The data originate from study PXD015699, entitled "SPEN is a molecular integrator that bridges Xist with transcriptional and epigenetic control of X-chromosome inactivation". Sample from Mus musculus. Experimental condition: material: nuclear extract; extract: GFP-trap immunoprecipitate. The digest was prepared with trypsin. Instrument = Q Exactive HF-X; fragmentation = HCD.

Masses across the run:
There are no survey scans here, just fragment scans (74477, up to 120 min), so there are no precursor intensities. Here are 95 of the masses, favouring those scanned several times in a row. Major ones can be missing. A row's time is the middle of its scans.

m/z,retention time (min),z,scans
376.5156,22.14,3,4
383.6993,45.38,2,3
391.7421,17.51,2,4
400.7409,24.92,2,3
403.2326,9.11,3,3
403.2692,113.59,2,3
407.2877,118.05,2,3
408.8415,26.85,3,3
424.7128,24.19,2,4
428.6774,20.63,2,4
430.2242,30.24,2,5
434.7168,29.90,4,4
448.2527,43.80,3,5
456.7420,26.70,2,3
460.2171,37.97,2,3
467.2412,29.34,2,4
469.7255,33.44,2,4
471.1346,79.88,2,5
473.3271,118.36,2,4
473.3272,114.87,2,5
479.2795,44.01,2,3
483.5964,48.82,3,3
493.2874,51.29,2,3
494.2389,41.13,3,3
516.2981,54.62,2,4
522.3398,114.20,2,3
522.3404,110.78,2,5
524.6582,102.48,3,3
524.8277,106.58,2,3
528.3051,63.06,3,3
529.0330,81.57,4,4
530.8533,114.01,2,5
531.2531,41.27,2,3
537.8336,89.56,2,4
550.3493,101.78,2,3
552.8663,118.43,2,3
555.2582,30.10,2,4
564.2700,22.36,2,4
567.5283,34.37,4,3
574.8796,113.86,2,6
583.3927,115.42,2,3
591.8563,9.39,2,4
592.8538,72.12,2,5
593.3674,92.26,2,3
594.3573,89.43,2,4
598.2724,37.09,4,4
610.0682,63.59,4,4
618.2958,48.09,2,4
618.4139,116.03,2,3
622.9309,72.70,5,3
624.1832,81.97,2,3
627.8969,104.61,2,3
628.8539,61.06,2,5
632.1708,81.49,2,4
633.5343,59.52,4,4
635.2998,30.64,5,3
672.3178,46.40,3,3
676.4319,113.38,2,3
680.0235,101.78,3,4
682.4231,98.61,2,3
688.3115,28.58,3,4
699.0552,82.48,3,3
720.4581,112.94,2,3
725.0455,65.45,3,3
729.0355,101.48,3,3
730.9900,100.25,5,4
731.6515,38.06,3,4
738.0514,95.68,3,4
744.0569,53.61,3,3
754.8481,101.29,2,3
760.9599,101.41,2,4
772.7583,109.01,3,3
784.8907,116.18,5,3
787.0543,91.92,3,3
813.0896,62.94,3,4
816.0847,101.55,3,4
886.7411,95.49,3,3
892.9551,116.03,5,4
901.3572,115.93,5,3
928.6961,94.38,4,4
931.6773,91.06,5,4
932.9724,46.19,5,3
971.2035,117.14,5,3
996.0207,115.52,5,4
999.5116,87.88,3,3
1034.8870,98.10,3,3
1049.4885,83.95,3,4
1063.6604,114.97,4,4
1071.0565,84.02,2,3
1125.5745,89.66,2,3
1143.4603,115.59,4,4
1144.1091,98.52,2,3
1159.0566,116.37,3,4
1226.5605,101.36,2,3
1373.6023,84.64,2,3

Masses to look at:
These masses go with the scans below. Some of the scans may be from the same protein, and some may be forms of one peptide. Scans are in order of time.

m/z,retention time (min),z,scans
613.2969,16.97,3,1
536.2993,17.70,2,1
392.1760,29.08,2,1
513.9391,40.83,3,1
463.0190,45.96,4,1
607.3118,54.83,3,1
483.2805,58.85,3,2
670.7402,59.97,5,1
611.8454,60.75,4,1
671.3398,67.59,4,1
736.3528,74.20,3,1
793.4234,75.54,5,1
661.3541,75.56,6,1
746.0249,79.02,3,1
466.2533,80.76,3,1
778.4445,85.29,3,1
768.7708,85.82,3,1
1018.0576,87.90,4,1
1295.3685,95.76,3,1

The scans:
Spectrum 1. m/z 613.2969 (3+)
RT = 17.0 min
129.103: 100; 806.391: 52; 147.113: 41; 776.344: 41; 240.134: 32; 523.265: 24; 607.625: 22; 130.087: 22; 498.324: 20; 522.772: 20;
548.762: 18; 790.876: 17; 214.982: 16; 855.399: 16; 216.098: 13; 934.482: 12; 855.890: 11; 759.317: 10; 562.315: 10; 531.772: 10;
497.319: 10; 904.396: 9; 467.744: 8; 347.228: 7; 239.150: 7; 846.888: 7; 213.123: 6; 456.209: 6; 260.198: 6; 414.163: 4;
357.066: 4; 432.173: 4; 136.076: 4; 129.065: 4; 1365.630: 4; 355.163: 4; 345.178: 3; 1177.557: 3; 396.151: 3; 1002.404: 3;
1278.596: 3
Candidates, best first:
1. KESQSTDQKDETNSIK [99%]
Source protein: MAX gene-associated protein (Mga, A2AWL7)
Fragment ions:
* 129.103 = y1-H2O+
* 806.391 = y7+
* 147.113 = y1+
* 776.344 = b7+
* 240.134 = b2-H2O+
* 523.265 = y9-NH3++
* 607.625 = precursor-NH3+++
* 130.087 = y1-NH3+
* 522.772 = y9-H2O++
* 790.876 = y14++
* 855.399 = y15++
* 216.098 = SQ internal
* 934.482 = y8+
* 759.317 = b7-NH3+
* 562.315 = y5+
* 531.772 = y9++
* 904.396 = b8+
* 467.744 = y8++
* 347.228 = y3+
* 846.888 = y15-NH3++
* 456.209 = b4-NH3+
* 260.198 = y2+
* 432.173 = ESQS internal
* 1365.630 = y12+
* 345.178 = b3+
* 1177.557 = y10+
* 1278.596 = y11+

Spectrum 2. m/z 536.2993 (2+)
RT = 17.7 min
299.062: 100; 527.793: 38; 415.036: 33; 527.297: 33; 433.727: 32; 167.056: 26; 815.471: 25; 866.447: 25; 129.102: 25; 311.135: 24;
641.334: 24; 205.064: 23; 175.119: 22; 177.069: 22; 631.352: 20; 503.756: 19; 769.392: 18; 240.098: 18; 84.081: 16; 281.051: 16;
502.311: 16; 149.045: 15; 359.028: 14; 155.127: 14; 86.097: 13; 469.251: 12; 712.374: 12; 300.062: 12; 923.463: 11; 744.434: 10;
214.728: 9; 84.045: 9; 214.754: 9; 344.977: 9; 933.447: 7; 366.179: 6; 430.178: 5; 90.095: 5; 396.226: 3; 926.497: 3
Candidates, best first:
1. QQALEAQKR [99%]
Source protein: MAX gene-associated protein (Mga, A2AWL7)
Fragment ions:
* 527.793 = precursor-NH3++
* 527.297 = precursor-H2O++
* 815.471 = y7+
* 311.135 = b3-NH3+
* 641.334 = b6+
* 175.119 = y1+
* 631.352 = y5+
* 769.392 = b7+
* 240.098 = b2-NH3+
* 84.081 = imm K-NH3
* 502.311 = y4+
* 86.097 = imm L/I
* 744.434 = y6+
* 84.045 = imm E-H2O
* 926.497 = y8-NH3+

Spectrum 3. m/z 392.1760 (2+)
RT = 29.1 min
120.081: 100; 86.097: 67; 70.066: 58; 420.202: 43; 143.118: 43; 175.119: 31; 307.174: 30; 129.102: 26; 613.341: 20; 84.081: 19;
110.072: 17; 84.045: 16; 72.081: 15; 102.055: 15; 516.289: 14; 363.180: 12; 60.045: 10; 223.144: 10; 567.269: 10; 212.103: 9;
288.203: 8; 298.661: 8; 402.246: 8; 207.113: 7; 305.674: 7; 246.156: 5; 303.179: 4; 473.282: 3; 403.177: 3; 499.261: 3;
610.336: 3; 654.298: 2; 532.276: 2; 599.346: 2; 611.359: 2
Candidates, best first:
1. ESFGGMR [99%]
Source protein: Cleavage and polyadenylation specificity factor subunit 1 (Cpsf1, Q9EPU4)
Fragment ions:
* 120.081 = imm F
* 420.202 = y4+
* 175.119 = y1+
* 84.045 = imm E-H2O
* 102.055 = a1+
* 363.180 = y3+
* 60.045 = imm S
* 567.269 = y5+
* 403.177 = y4-NH3+
* 654.298 = y6+

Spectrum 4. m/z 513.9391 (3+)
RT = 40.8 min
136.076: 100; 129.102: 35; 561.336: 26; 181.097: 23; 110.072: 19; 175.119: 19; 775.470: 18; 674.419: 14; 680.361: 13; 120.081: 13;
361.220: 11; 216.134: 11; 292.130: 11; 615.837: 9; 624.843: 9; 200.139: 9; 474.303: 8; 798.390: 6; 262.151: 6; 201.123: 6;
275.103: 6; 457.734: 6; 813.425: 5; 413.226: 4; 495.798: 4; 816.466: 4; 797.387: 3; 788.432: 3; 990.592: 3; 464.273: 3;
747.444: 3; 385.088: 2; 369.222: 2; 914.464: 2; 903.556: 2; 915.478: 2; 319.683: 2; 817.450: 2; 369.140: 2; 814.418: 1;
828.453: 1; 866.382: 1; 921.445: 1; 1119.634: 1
Candidates, best first:
1. YQEESKTLSLVSR [99%]
Source protein: Cleavage and polyadenylation specificity factor subunit 1 (Cpsf1, Q9EPU4)
Fragment ions:
* 136.076 = imm Y
* 561.336 = y5+
* 175.119 = y1+
* 775.470 = y7+
* 674.419 = y6+
* 680.361 = y12-NH3++
* 361.220 = y3+
* 216.134 = SK internal
* 292.130 = b2+
* 615.837 = y11-H2O++
* 624.843 = y11++
* 474.303 = y4+
* 262.151 = y2+
* 201.123 = LS internal
* 275.103 = b2-NH3+
* 495.798 = y9++
* 990.592 = y9+
* 903.556 = y8+
* 866.382 = b7+
* 1119.634 = y10+

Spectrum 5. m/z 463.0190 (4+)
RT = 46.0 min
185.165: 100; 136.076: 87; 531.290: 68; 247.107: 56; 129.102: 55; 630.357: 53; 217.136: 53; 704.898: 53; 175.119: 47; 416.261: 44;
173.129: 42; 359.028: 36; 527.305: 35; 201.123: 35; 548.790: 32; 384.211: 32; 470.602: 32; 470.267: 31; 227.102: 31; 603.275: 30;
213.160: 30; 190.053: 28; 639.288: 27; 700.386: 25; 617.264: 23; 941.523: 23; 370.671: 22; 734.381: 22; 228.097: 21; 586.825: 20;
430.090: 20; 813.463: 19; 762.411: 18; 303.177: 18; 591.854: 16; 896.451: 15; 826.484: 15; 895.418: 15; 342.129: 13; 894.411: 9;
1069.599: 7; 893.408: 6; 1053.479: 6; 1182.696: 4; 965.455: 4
Candidates, best first:
1. IVIDPEIKDSLVSHRK [99%]
Source protein: MAX gene-associated protein (Mga, A2AWL7)
Fragment ions:
* 185.165 = a2+
* 129.102 = y1-H2O+
* 704.898 = y12++
* 527.305 = y4+
* 470.602 = y12+++ isotope
* 470.267 = y12+++
* 213.160 = b2+
* 941.523 = y8+
* 762.411 = y13++
* 591.854 = y10++
* 826.484 = y7+
* 342.129 = DPE internal
* 1182.696 = y10+
Probably mixed in: QYSIEHVDLGAR, 3+, precursor 463.24. Ions: y1+ 175.119, y3+ 303.177, y4+ 416.261, y5+ 531.290, y6+ 630.357

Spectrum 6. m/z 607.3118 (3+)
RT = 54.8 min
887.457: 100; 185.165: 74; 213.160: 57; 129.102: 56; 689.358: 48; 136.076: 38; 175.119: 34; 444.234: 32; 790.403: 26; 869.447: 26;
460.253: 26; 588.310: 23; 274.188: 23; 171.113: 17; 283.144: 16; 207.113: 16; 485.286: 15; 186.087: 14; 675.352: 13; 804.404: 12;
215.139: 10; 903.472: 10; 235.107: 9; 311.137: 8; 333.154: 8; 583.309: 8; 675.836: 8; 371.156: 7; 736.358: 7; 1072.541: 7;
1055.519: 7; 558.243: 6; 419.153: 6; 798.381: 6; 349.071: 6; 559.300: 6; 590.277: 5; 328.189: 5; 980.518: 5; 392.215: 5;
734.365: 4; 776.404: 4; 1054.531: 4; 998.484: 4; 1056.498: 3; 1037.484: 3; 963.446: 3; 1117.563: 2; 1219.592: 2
Candidates, best first:
1. VLVDSSFGQPTTQGEVR [99%]
Source protein: Cleavage and polyadenylation specificity factor subunit 1 (Cpsf1, Q9EPU4)
Fragment ions:
* 887.457 = y8+
* 185.165 = a2+
* 213.160 = b2+
* 689.358 = y6+
* 175.119 = y1+
* 444.234 = y8++
* 790.403 = y7+
* 869.447 = y8-H2O+
* 460.253 = y4+
* 588.310 = y5+
* 274.188 = y2+
* 207.113 = SF-CO internal
* 186.087 = GQ internal
* 235.107 = SF internal
* 333.154 = FGQ internal
* 583.309 = b6-H2O+
* 1072.541 = y10+
* 1055.519 = y10-NH3+
* 328.189 = LVD internal
* 1054.531 = y10-H2O+
* 998.484 = y9-NH3+

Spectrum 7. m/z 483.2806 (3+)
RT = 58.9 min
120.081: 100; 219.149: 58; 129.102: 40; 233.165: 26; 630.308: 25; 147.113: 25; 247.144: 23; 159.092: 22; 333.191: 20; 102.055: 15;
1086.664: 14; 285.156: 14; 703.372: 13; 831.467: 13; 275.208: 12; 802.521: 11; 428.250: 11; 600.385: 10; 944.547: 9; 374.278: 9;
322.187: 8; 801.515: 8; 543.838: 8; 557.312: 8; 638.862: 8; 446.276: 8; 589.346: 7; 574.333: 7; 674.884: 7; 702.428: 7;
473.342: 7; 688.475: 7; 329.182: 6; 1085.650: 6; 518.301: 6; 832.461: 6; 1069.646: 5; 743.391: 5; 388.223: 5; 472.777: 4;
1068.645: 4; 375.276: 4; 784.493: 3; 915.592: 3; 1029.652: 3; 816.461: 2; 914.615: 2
Candidates, best first:
1. VGSFIIELASQRK [99%]
Source protein: MAX gene-associated protein (Mga, A2AWL7)
Fragment ions:
* 120.081 = imm F
* 129.102 = a2+
* 147.113 = y1+
* 102.055 = imm E
* 831.467 = y7+
* 944.547 = y8+
* 589.346 = y5+
* 674.884 = y12++
* 702.428 = y6+
* 518.301 = y4+
* 472.777 = y8++

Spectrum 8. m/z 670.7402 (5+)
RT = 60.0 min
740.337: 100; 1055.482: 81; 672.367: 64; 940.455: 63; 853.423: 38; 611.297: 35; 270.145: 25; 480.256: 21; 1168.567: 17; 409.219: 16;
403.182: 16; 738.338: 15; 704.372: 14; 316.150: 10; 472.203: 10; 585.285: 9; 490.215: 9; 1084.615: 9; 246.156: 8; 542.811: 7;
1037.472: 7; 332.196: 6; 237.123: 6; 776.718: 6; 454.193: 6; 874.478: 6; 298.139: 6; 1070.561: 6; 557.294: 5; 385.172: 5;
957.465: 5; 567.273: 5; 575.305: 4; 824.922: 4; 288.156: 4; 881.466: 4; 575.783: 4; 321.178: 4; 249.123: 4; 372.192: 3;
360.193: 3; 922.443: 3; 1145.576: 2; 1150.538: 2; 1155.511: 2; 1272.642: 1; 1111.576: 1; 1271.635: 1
Candidates, best first:
1. YTLLKEPNWKYPDILDNSSTERIHDSSK [90%]
Source protein: MAX gene-associated protein (Mga, A2AWL7)
Fragment ions:
* 480.256 = b8++
* 738.338 = y13++
* 237.123 = a2+
* 957.465 = y17++
* 824.922 = b13++
* 881.466 = b14++
* 321.178 = y3+
* 360.193 = b3-H2O+

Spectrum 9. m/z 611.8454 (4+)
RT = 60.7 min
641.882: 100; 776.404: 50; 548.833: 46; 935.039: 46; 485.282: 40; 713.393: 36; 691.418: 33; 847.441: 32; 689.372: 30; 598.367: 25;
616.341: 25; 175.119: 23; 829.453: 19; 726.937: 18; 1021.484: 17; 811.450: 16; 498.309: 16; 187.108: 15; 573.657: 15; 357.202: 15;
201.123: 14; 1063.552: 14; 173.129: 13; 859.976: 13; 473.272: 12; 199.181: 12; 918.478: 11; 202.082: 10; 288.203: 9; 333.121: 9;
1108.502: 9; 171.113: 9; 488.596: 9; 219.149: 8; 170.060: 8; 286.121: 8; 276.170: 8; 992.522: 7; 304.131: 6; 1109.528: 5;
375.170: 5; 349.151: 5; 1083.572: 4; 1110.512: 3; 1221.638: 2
Candidates, best first:
1. LGNSLLLKYTEKLQEPPASSVR at M+1 [90%]
2. VSNFKPGVYAVSVTGRLPQGIVR [5%]
Source protein: Cleavage and polyadenylation specificity factor subunit 1 (Cpsf1, Q9EPU4)
Fragment ions, taking the likeliest candidate:
* 713.393 = y7+
* 616.341 = y6+
* 175.119 = y1+
* 357.202 = y7++
* 171.113 = b2+
* 1083.572 = y10+

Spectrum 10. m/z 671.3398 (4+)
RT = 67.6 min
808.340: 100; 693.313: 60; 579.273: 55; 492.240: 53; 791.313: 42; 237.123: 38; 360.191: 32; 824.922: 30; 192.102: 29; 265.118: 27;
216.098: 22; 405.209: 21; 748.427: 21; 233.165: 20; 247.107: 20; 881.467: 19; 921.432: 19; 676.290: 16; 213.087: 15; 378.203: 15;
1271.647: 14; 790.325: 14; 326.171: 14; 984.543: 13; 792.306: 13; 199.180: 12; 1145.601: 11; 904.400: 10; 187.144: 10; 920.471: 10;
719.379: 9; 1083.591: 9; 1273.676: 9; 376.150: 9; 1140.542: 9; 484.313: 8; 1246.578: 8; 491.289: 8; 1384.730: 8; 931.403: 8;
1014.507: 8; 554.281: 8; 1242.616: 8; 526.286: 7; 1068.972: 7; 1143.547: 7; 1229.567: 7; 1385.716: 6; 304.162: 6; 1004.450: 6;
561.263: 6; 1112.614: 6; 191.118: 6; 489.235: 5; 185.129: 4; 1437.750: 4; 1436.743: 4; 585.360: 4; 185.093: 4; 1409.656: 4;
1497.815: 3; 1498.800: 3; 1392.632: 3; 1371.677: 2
Candidates, best first:
1. YTLLKEPNWKYPDILDNSSTER [99%]
Source protein: MAX gene-associated protein (Mga, A2AWL7)
Fragment ions:
* 808.340 = y7+
* 693.313 = y6+
* 579.273 = y5+
* 492.240 = y4+
* 791.313 = y7-NH3+
* 237.123 = a2+
* 360.191 = b3-H2O+
* 824.922 = b13++
* 265.118 = b2+
* 405.209 = y3+
* 748.427 = b6+
* 247.107 = b2-H2O+
* 881.467 = b14++
* 921.432 = y8+
* 676.290 = y6-NH3+
* 213.087 = PD internal
* 378.203 = b3+
* 790.325 = y7-H2O+
* 326.171 = PDI internal
* 1145.601 = b9+
* 904.400 = y8-NH3+
* 1273.676 = b10+
* 376.150 = YPD internal
* 484.313 = LLKE internal
* 1246.578 = y11+
* 491.289 = b4+
* 554.281 = PDILD internal
* 1229.567 = y11-NH3+
* 304.162 = y2+
* 561.263 = y5-H2O+
* 489.235 = YPDI internal
* 1437.750 = b11+ isotope
* 1436.743 = b11+
* 185.093 = PD-CO internal
* 1409.656 = y12+
* 1392.632 = y12-NH3+

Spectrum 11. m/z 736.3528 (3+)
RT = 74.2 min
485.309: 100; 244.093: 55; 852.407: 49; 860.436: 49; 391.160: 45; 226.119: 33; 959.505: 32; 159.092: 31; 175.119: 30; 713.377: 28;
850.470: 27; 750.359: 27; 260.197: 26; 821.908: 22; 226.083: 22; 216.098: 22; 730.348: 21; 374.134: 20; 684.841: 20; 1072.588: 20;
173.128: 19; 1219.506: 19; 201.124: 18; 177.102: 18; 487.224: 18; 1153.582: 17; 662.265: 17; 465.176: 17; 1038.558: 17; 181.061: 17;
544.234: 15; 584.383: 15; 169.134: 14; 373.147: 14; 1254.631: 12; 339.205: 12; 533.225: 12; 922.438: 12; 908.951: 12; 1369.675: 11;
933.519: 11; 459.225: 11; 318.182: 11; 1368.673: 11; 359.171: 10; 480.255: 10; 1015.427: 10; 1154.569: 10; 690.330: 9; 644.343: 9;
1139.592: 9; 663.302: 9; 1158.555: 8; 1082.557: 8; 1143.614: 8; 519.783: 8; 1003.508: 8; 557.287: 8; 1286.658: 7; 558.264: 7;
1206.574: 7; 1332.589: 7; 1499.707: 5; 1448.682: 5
Candidates, best first:
1. QDFLGFMNTDSTHEVPQLK [99%]
Source protein: MAX gene-associated protein (Mga, A2AWL7)
Fragment ions:
* 485.309 = y4+
* 244.093 = b2+
* 852.407 = y15++
* 391.160 = b3+
* 226.119 = PQ internal
* 850.470 = y7+
* 750.359 = y13++
* 260.197 = y2+
* 226.083 = b2-H2O+
* 216.098 = a2+
* 730.348 = precursor-H2O+++
* 374.134 = b3-NH3+
* 684.841 = y12++
* 1153.582 = y10+
* 1038.558 = y9+
* 373.147 = b3-H2O+
* 1254.631 = y11+
* 339.205 = PQL internal
* 908.951 = y16++
* 1369.675 = y12+ isotope
* 933.519 = y8-H2O+
* 318.182 = FLG internal
* 1368.673 = y12+
* 690.330 = b6-H2O+
* 519.783 = y9++
* 1499.707 = y13+
Probably mixed in: TQHLQELFSKVPFNQALVFSNLHSR, 4+, precursor 735.89. Ions: y1+ 175.119, b4+ 480.255, y7+ 860.436, y8+ 959.505, y9+ 1072.588

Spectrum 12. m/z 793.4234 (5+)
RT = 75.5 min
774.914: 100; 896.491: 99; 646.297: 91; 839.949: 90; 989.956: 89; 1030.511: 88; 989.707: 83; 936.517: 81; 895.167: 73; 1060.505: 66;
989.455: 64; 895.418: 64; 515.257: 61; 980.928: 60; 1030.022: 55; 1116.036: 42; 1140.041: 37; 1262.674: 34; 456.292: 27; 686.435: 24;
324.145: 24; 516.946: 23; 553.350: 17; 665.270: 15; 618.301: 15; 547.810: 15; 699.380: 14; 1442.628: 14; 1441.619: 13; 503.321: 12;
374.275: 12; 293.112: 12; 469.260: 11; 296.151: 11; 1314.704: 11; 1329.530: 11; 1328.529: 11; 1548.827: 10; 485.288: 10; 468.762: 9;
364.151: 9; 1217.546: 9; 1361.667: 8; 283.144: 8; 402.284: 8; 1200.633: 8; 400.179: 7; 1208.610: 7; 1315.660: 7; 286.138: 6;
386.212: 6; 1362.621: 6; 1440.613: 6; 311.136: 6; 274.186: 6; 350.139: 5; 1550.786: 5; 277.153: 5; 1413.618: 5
Candidates, best first:
1. QSRPYLLVHVDQELLIYEAFPHDSQLGQGNLKVR [90%]
Source protein: Cleavage and polyadenylation specificity factor subunit 1 (Cpsf1, Q9EPU4)
Fragment ions:
* 774.914 = y14++
* 896.491 = b15++
* 839.949 = b14++
* 1030.022 = y18++
* 686.435 = y6+
* 516.946 = y14+++
* 547.810 = b9++
* 503.321 = LLIY internal
* 1314.704 = y12+
* 1548.827 = y14+
* 364.151 = YEA internal
* 402.284 = y3+
* 274.186 = y2+

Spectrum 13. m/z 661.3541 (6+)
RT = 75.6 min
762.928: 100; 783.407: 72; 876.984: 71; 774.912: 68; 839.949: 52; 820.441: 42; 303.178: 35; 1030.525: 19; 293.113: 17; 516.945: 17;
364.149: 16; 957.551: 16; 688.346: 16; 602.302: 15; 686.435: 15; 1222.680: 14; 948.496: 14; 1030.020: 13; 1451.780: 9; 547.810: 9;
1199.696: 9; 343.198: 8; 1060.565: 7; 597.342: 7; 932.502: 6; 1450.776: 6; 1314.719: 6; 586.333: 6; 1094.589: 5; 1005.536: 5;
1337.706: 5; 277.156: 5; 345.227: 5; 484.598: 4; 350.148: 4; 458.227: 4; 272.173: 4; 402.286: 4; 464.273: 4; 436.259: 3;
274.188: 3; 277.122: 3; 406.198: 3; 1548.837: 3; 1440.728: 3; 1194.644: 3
Same neutral mass as scan 12, in a different charge state and at about the same time. Shared peaks include that scan's y2+, y3+, y6+, y12+, y14+, y14++, y14+++ and y18++.
Candidates, best first:
1. QSRPYLLVHVDQELLIYEAFPHDSQLGQGNLKVR [90%]
Source protein: Cleavage and polyadenylation specificity factor subunit 1 (Cpsf1, Q9EPU4)
Fragment ions:
* 783.407 = b13++
* 774.912 = y14++
* 839.949 = b14++
* 1030.525 = y18++ isotope
* 293.113 = YE internal
* 516.945 = y14+++
* 364.149 = YEA internal
* 957.551 = b8+
* 686.435 = y6+
* 948.496 = y17++
* 1030.020 = y18++
* 1451.780 = y13+
* 547.810 = b9++
* 1199.696 = y11+
* 597.342 = b10++
* 1314.719 = y12+
* 1094.589 = b9+
* 277.156 = YL internal
* 484.598 = y13+++
* 350.148 = PHD internal
* 402.286 = y3+
* 436.259 = y8++
* 274.188 = y2+
* 406.198 = IYE internal
* 1548.837 = y14+

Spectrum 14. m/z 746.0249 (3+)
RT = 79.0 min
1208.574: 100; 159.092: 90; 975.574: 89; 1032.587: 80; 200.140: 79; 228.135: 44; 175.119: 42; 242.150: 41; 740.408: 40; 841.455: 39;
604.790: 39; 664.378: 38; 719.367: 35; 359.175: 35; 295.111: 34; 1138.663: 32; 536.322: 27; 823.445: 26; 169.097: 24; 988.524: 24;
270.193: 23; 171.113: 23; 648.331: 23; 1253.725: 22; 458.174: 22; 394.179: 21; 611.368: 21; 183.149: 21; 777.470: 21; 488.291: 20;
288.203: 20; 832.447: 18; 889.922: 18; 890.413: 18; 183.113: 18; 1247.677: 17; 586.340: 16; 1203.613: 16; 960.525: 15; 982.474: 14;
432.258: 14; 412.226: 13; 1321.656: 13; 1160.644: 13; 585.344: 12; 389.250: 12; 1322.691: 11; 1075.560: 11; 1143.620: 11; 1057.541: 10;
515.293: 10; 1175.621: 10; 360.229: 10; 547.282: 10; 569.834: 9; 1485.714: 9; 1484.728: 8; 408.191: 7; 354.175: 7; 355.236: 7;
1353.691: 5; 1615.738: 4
Candidates, best first:
1. NLMVYMYLPEAKESFGGMR [99%]
Source protein: Cleavage and polyadenylation specificity factor subunit 1 (Cpsf1, Q9EPU4)
Fragment ions:
* 1208.574 = y11+
* 200.140 = a2+
* 228.135 = b2+
* 175.119 = y1+
* 604.790 = y11++
* 359.175 = b3+
* 458.174 = YMY internal
* 394.179 = MVY internal
* 889.922 = y15++
* 982.474 = y9+
* 1321.656 = y12+
* 1484.728 = y13+
Probably mixed in: RLPPFETFSQGPTLQFTLR, 3+, precursor 745.74. Ions: b2+ 270.193, y2+ 288.203, y3+ 389.250, y4+ 536.322, b5+ 611.368, y5+ 664.378, b6+ 740.408, b7+ 841.455, b8+ 988.524, y9+ 1032.587, b9+ 1075.560, y10+ 1160.644, b10+ 1203.613, y11+ 1247.677

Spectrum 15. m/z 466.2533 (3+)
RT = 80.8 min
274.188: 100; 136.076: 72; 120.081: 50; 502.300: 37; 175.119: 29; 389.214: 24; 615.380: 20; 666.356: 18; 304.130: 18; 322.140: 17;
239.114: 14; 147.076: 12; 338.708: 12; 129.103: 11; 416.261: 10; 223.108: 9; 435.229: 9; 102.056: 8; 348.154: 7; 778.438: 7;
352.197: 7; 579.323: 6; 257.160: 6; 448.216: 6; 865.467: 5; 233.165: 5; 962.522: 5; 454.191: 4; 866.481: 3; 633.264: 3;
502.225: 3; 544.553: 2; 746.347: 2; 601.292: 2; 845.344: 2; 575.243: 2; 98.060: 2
Candidates, best first:
1. SSFLPSYIIDVR [99%]
Source protein: Cleavage and polyadenylation specificity factor subunit 1 (Cpsf1, Q9EPU4)
Fragment ions:
* 274.188 = y2+
* 136.076 = imm Y
* 120.081 = imm F
* 502.300 = y4+
* 175.119 = y1+
* 389.214 = y3+
* 615.380 = y5+
* 304.130 = b3-H2O+
* 322.140 = b3+
* 147.076 = a2+
* 435.229 = b4+
* 348.154 = PSY internal
* 778.438 = y6+
* 257.160 = y2-NH3+
* 865.467 = y7+
* 962.522 = y8+
* 601.292 = b6-H2O+

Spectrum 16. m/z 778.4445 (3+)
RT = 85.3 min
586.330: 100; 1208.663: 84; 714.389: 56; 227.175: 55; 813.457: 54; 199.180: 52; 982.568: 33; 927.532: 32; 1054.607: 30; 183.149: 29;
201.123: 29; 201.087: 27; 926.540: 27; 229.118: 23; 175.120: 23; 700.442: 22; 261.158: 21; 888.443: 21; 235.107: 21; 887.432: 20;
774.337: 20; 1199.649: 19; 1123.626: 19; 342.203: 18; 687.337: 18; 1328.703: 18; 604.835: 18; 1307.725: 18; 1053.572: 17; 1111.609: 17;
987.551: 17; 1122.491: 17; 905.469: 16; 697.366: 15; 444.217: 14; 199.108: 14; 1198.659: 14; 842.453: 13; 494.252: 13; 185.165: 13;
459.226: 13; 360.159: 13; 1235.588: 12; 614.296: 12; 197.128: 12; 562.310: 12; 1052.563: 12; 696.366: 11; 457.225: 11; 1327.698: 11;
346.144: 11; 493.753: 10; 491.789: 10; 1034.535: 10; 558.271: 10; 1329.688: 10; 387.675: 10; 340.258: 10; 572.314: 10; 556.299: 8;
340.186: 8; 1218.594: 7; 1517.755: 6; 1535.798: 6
Candidates, best first:
1. ILIMDVIEVVPEPGQPLTKNK [99%]
Source protein: Cleavage and polyadenylation specificity factor subunit 1 (Cpsf1, Q9EPU4)
Fragment ions:
* 586.330 = b5+
* 1208.663 = y11+
* 227.175 = b2+
* 199.180 = a2+
* 982.568 = y9+
* 927.532 = b8+
* 700.442 = y6+
* 261.158 = y2+
* 342.203 = y6-NH3++
* 604.835 = y11++
* 1307.725 = y12+
* 1111.609 = y10+
* 459.226 = IMDV internal
* 360.159 = IMD internal
* 346.144 = MDV internal
* 491.789 = y9++
* 340.258 = b3+
* 556.299 = y10++

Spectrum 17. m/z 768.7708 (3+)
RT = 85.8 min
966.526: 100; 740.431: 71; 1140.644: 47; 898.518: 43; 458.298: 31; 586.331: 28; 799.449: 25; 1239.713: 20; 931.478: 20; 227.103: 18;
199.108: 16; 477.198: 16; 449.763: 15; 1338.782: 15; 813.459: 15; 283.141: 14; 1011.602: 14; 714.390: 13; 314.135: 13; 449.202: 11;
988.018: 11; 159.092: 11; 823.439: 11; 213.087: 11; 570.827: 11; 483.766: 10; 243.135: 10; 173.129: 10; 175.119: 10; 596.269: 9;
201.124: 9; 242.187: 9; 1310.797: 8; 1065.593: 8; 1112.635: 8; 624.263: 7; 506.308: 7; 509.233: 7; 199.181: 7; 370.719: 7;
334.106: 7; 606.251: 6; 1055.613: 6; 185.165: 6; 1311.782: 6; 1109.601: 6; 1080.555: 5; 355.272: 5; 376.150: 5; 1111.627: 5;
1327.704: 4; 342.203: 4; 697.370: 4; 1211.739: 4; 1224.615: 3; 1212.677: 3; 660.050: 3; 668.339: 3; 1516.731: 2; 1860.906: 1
Candidates, best first:
1. GRILIMDVIEVVPEPGQPLTK [90%]
Source protein: Cleavage and polyadenylation specificity factor subunit 1 (Cpsf1, Q9EPU4)
Fragment ions:
* 966.526 = y9+
* 740.431 = y7+
* 1140.644 = b10+
* 898.518 = b8+
* 458.298 = y4+
* 799.449 = b7+
* 1239.713 = b11+
* 227.103 = PE internal
* 199.108 = PE-CO internal
* 449.763 = b8++
* 1338.782 = b12+
* 283.141 = PGQ internal
* 1011.602 = b9+
* 570.827 = b10++
* 483.766 = y9++
* 243.135 = IE internal
* 1065.593 = y10+
* 506.308 = b9++
* 509.233 = PEPGQ internal
* 370.719 = y7++
* 342.203 = VIE internal

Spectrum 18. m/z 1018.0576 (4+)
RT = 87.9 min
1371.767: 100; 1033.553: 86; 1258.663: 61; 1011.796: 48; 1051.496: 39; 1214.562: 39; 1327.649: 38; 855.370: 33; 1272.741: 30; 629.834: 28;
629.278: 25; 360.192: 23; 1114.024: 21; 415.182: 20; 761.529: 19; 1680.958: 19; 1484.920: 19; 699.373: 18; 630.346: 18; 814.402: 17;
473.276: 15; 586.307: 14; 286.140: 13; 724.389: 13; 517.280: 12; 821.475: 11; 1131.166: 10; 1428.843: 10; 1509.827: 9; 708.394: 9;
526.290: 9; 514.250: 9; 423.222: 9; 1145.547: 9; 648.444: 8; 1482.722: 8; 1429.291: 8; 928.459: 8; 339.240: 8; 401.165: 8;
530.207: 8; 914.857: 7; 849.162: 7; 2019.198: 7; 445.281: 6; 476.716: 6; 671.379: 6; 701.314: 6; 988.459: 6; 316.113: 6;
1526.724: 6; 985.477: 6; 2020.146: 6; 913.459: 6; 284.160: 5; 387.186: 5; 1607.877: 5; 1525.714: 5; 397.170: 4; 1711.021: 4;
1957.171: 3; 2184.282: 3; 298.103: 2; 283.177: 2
Candidates, best first:
1. VEGEVDPEPVYIPTPSVIEPIKPLVLPQPDLSSTTKGK [90%]
Source protein: MAX gene-associated protein (Mga, A2AWL7)
Fragment ions:
* 1371.767 = y13+
* 1033.553 = y10+
* 1258.663 = y12+
* 1051.496 = b10+
* 1214.562 = b11+
* 1327.649 = b12+
* 855.370 = b8+
* 1272.741 = y24++
* 629.834 = y12++
* 629.278 = b6+
* 360.192 = PVY internal
* 415.182 = b4+
* 1680.958 = y16+
* 699.373 = PEPVYI internal
* 473.276 = PVYI internal
* 286.140 = b3+
* 517.280 = y10++
* 821.475 = y8+
* 1131.166 = y21++
* 1509.827 = b28-H2O++
* 708.394 = y7+
* 526.290 = PSVIE internal
* 514.250 = b5+
* 423.222 = PEPV internal
* 648.444 = PIKPLV internal
* 339.240 = PIK internal
* 401.165 = GEVD internal
* 914.857 = y26+++
* 2019.198 = y19+
* 671.379 = PVYIPT internal
* 316.113 = EGE internal
* 284.160 = PSV internal
* 387.186 = a4+
* 397.170 = b4-H2O+
* 298.103 = EGE-H2O internal

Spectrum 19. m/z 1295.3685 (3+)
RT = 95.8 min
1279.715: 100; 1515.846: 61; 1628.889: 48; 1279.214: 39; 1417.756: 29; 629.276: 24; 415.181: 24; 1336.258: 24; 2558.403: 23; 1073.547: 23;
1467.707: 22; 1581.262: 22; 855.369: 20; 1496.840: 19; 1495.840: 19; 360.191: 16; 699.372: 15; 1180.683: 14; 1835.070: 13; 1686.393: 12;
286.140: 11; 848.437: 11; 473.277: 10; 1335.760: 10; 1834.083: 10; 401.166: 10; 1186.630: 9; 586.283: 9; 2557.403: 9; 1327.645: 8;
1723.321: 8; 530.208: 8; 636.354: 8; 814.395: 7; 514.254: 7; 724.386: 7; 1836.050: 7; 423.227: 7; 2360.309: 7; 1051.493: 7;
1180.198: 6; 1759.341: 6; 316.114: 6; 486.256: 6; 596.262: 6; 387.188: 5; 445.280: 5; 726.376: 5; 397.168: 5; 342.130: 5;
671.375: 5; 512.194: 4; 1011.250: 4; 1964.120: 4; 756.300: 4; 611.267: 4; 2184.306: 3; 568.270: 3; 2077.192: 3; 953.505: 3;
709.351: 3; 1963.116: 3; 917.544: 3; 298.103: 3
Relative to scan 18, this peptide measures about 185.12 Da lighter. Recurring here: scan 18's b3+, b4+, b5+, b6+, b8+, b10+ and b12+. Shifted by that mass: that scan's y8+ to 636.354 (y6+ here), y10+ to 848.437 (y8+ here), y12+ to 1073.547 (y10+ here), y13+ to 1186.630 (y11+ here), y16+ to 1495.840 (y14+ here).
Candidates, best first:
1. VEGEVDPEPVYIPTPSVIEPIKPLVLPQPDLSSTTK [90%]
Source protein: MAX gene-associated protein (Mga, A2AWL7)
Fragment ions:
* 1279.715 = y24++ isotope
* 1279.214 = y24++
* 629.276 = b6+
* 415.181 = b4+
* 1336.258 = y25++ isotope
* 1073.547 = y10+
* 855.369 = b8+
* 1496.840 = y14+ isotope
* 1495.840 = y14+
* 360.191 = PVY internal
* 699.372 = PEPVYI internal
* 286.140 = b3+
* 848.437 = y8+
* 473.277 = PVYI internal
* 1335.760 = y25++
* 1834.083 = y17+
* 401.166 = GEVD internal
* 1186.630 = y11+
* 586.283 = PEPVY internal
* 1327.645 = b12+
* 636.354 = y6+
* 514.254 = b5+
* 423.227 = PEPV internal
* 1051.493 = b10+
* 316.114 = EGE internal
* 486.256 = a5+
* 387.188 = a4+
* 397.168 = b4-H2O+
* 342.130 = DPE internal
* 671.375 = PVYIPT internal
* 1964.120 = y18+ isotope
* 611.267 = b6-H2O+
* 1963.116 = y18+
* 917.544 = y17++
* 298.103 = EGE-H2O internal

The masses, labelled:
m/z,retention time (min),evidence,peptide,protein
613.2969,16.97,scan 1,KESQSTDQKDETNSIK,Mga
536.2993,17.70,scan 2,QQALEAQKR,Mga
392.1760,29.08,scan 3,ESFGGMR,Cpsf1
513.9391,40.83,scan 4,YQEESKTLSLVSR,Cpsf1
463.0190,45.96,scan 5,IVIDPEIKDSLVSHRK,Mga
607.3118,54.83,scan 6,VLVDSSFGQPTTQGEVR,Cpsf1
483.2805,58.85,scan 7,VGSFIIELASQRK,Mga
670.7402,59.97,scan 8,YTLLKEPNWKYPDILDNSSTERIHDSSK,Mga
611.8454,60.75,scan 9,LGNSLLLKYTEKLQEPPASSVR at M+1,Cpsf1
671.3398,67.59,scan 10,YTLLKEPNWKYPDILDNSSTER,Mga
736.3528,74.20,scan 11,QDFLGFMNTDSTHEVPQLK,Mga
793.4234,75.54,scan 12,QSRPYLLVHVDQELLIYEAFPHDSQLGQGNLKVR,Cpsf1
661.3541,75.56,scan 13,QSRPYLLVHVDQELLIYEAFPHDSQLGQGNLKVR,Cpsf1
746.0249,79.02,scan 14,NLMVYMYLPEAKESFGGMR,Cpsf1
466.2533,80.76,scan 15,SSFLPSYIIDVR,Cpsf1
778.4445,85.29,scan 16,ILIMDVIEVVPEPGQPLTKNK,Cpsf1
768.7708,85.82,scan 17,GRILIMDVIEVVPEPGQPLTK,Cpsf1
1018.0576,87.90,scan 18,VEGEVDPEPVYIPTPSVIEPIKPLVLPQPDLSSTTKGK,Mga
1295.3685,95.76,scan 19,VEGEVDPEPVYIPTPSVIEPIKPLVLPQPDLSSTTK,Mga

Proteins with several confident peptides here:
- Scans 1, 2, 5, 7, 8, 10, 11, 18 and 19: 9 peptides of MAX gene-associated protein (Mga, A2AWL7). These scans cover residues 330-348, 540-567, 1159-1196, 1362-1374, 1922-1937, 2460-2468 and 2867-2882 of its 3003 residues.
- Scans 3, 4, 6, 9, 12, 13, 14, 15, 16 and 17: 9 peptides of Cleavage and polyadenylation specificity factor subunit 1 (Cpsf1, Q9EPU4). These scans cover residues 183-194, 388-409, 815-831, 856-889, 1135-1157, 1234-1246 and 1275-1293 of its 1441 residues.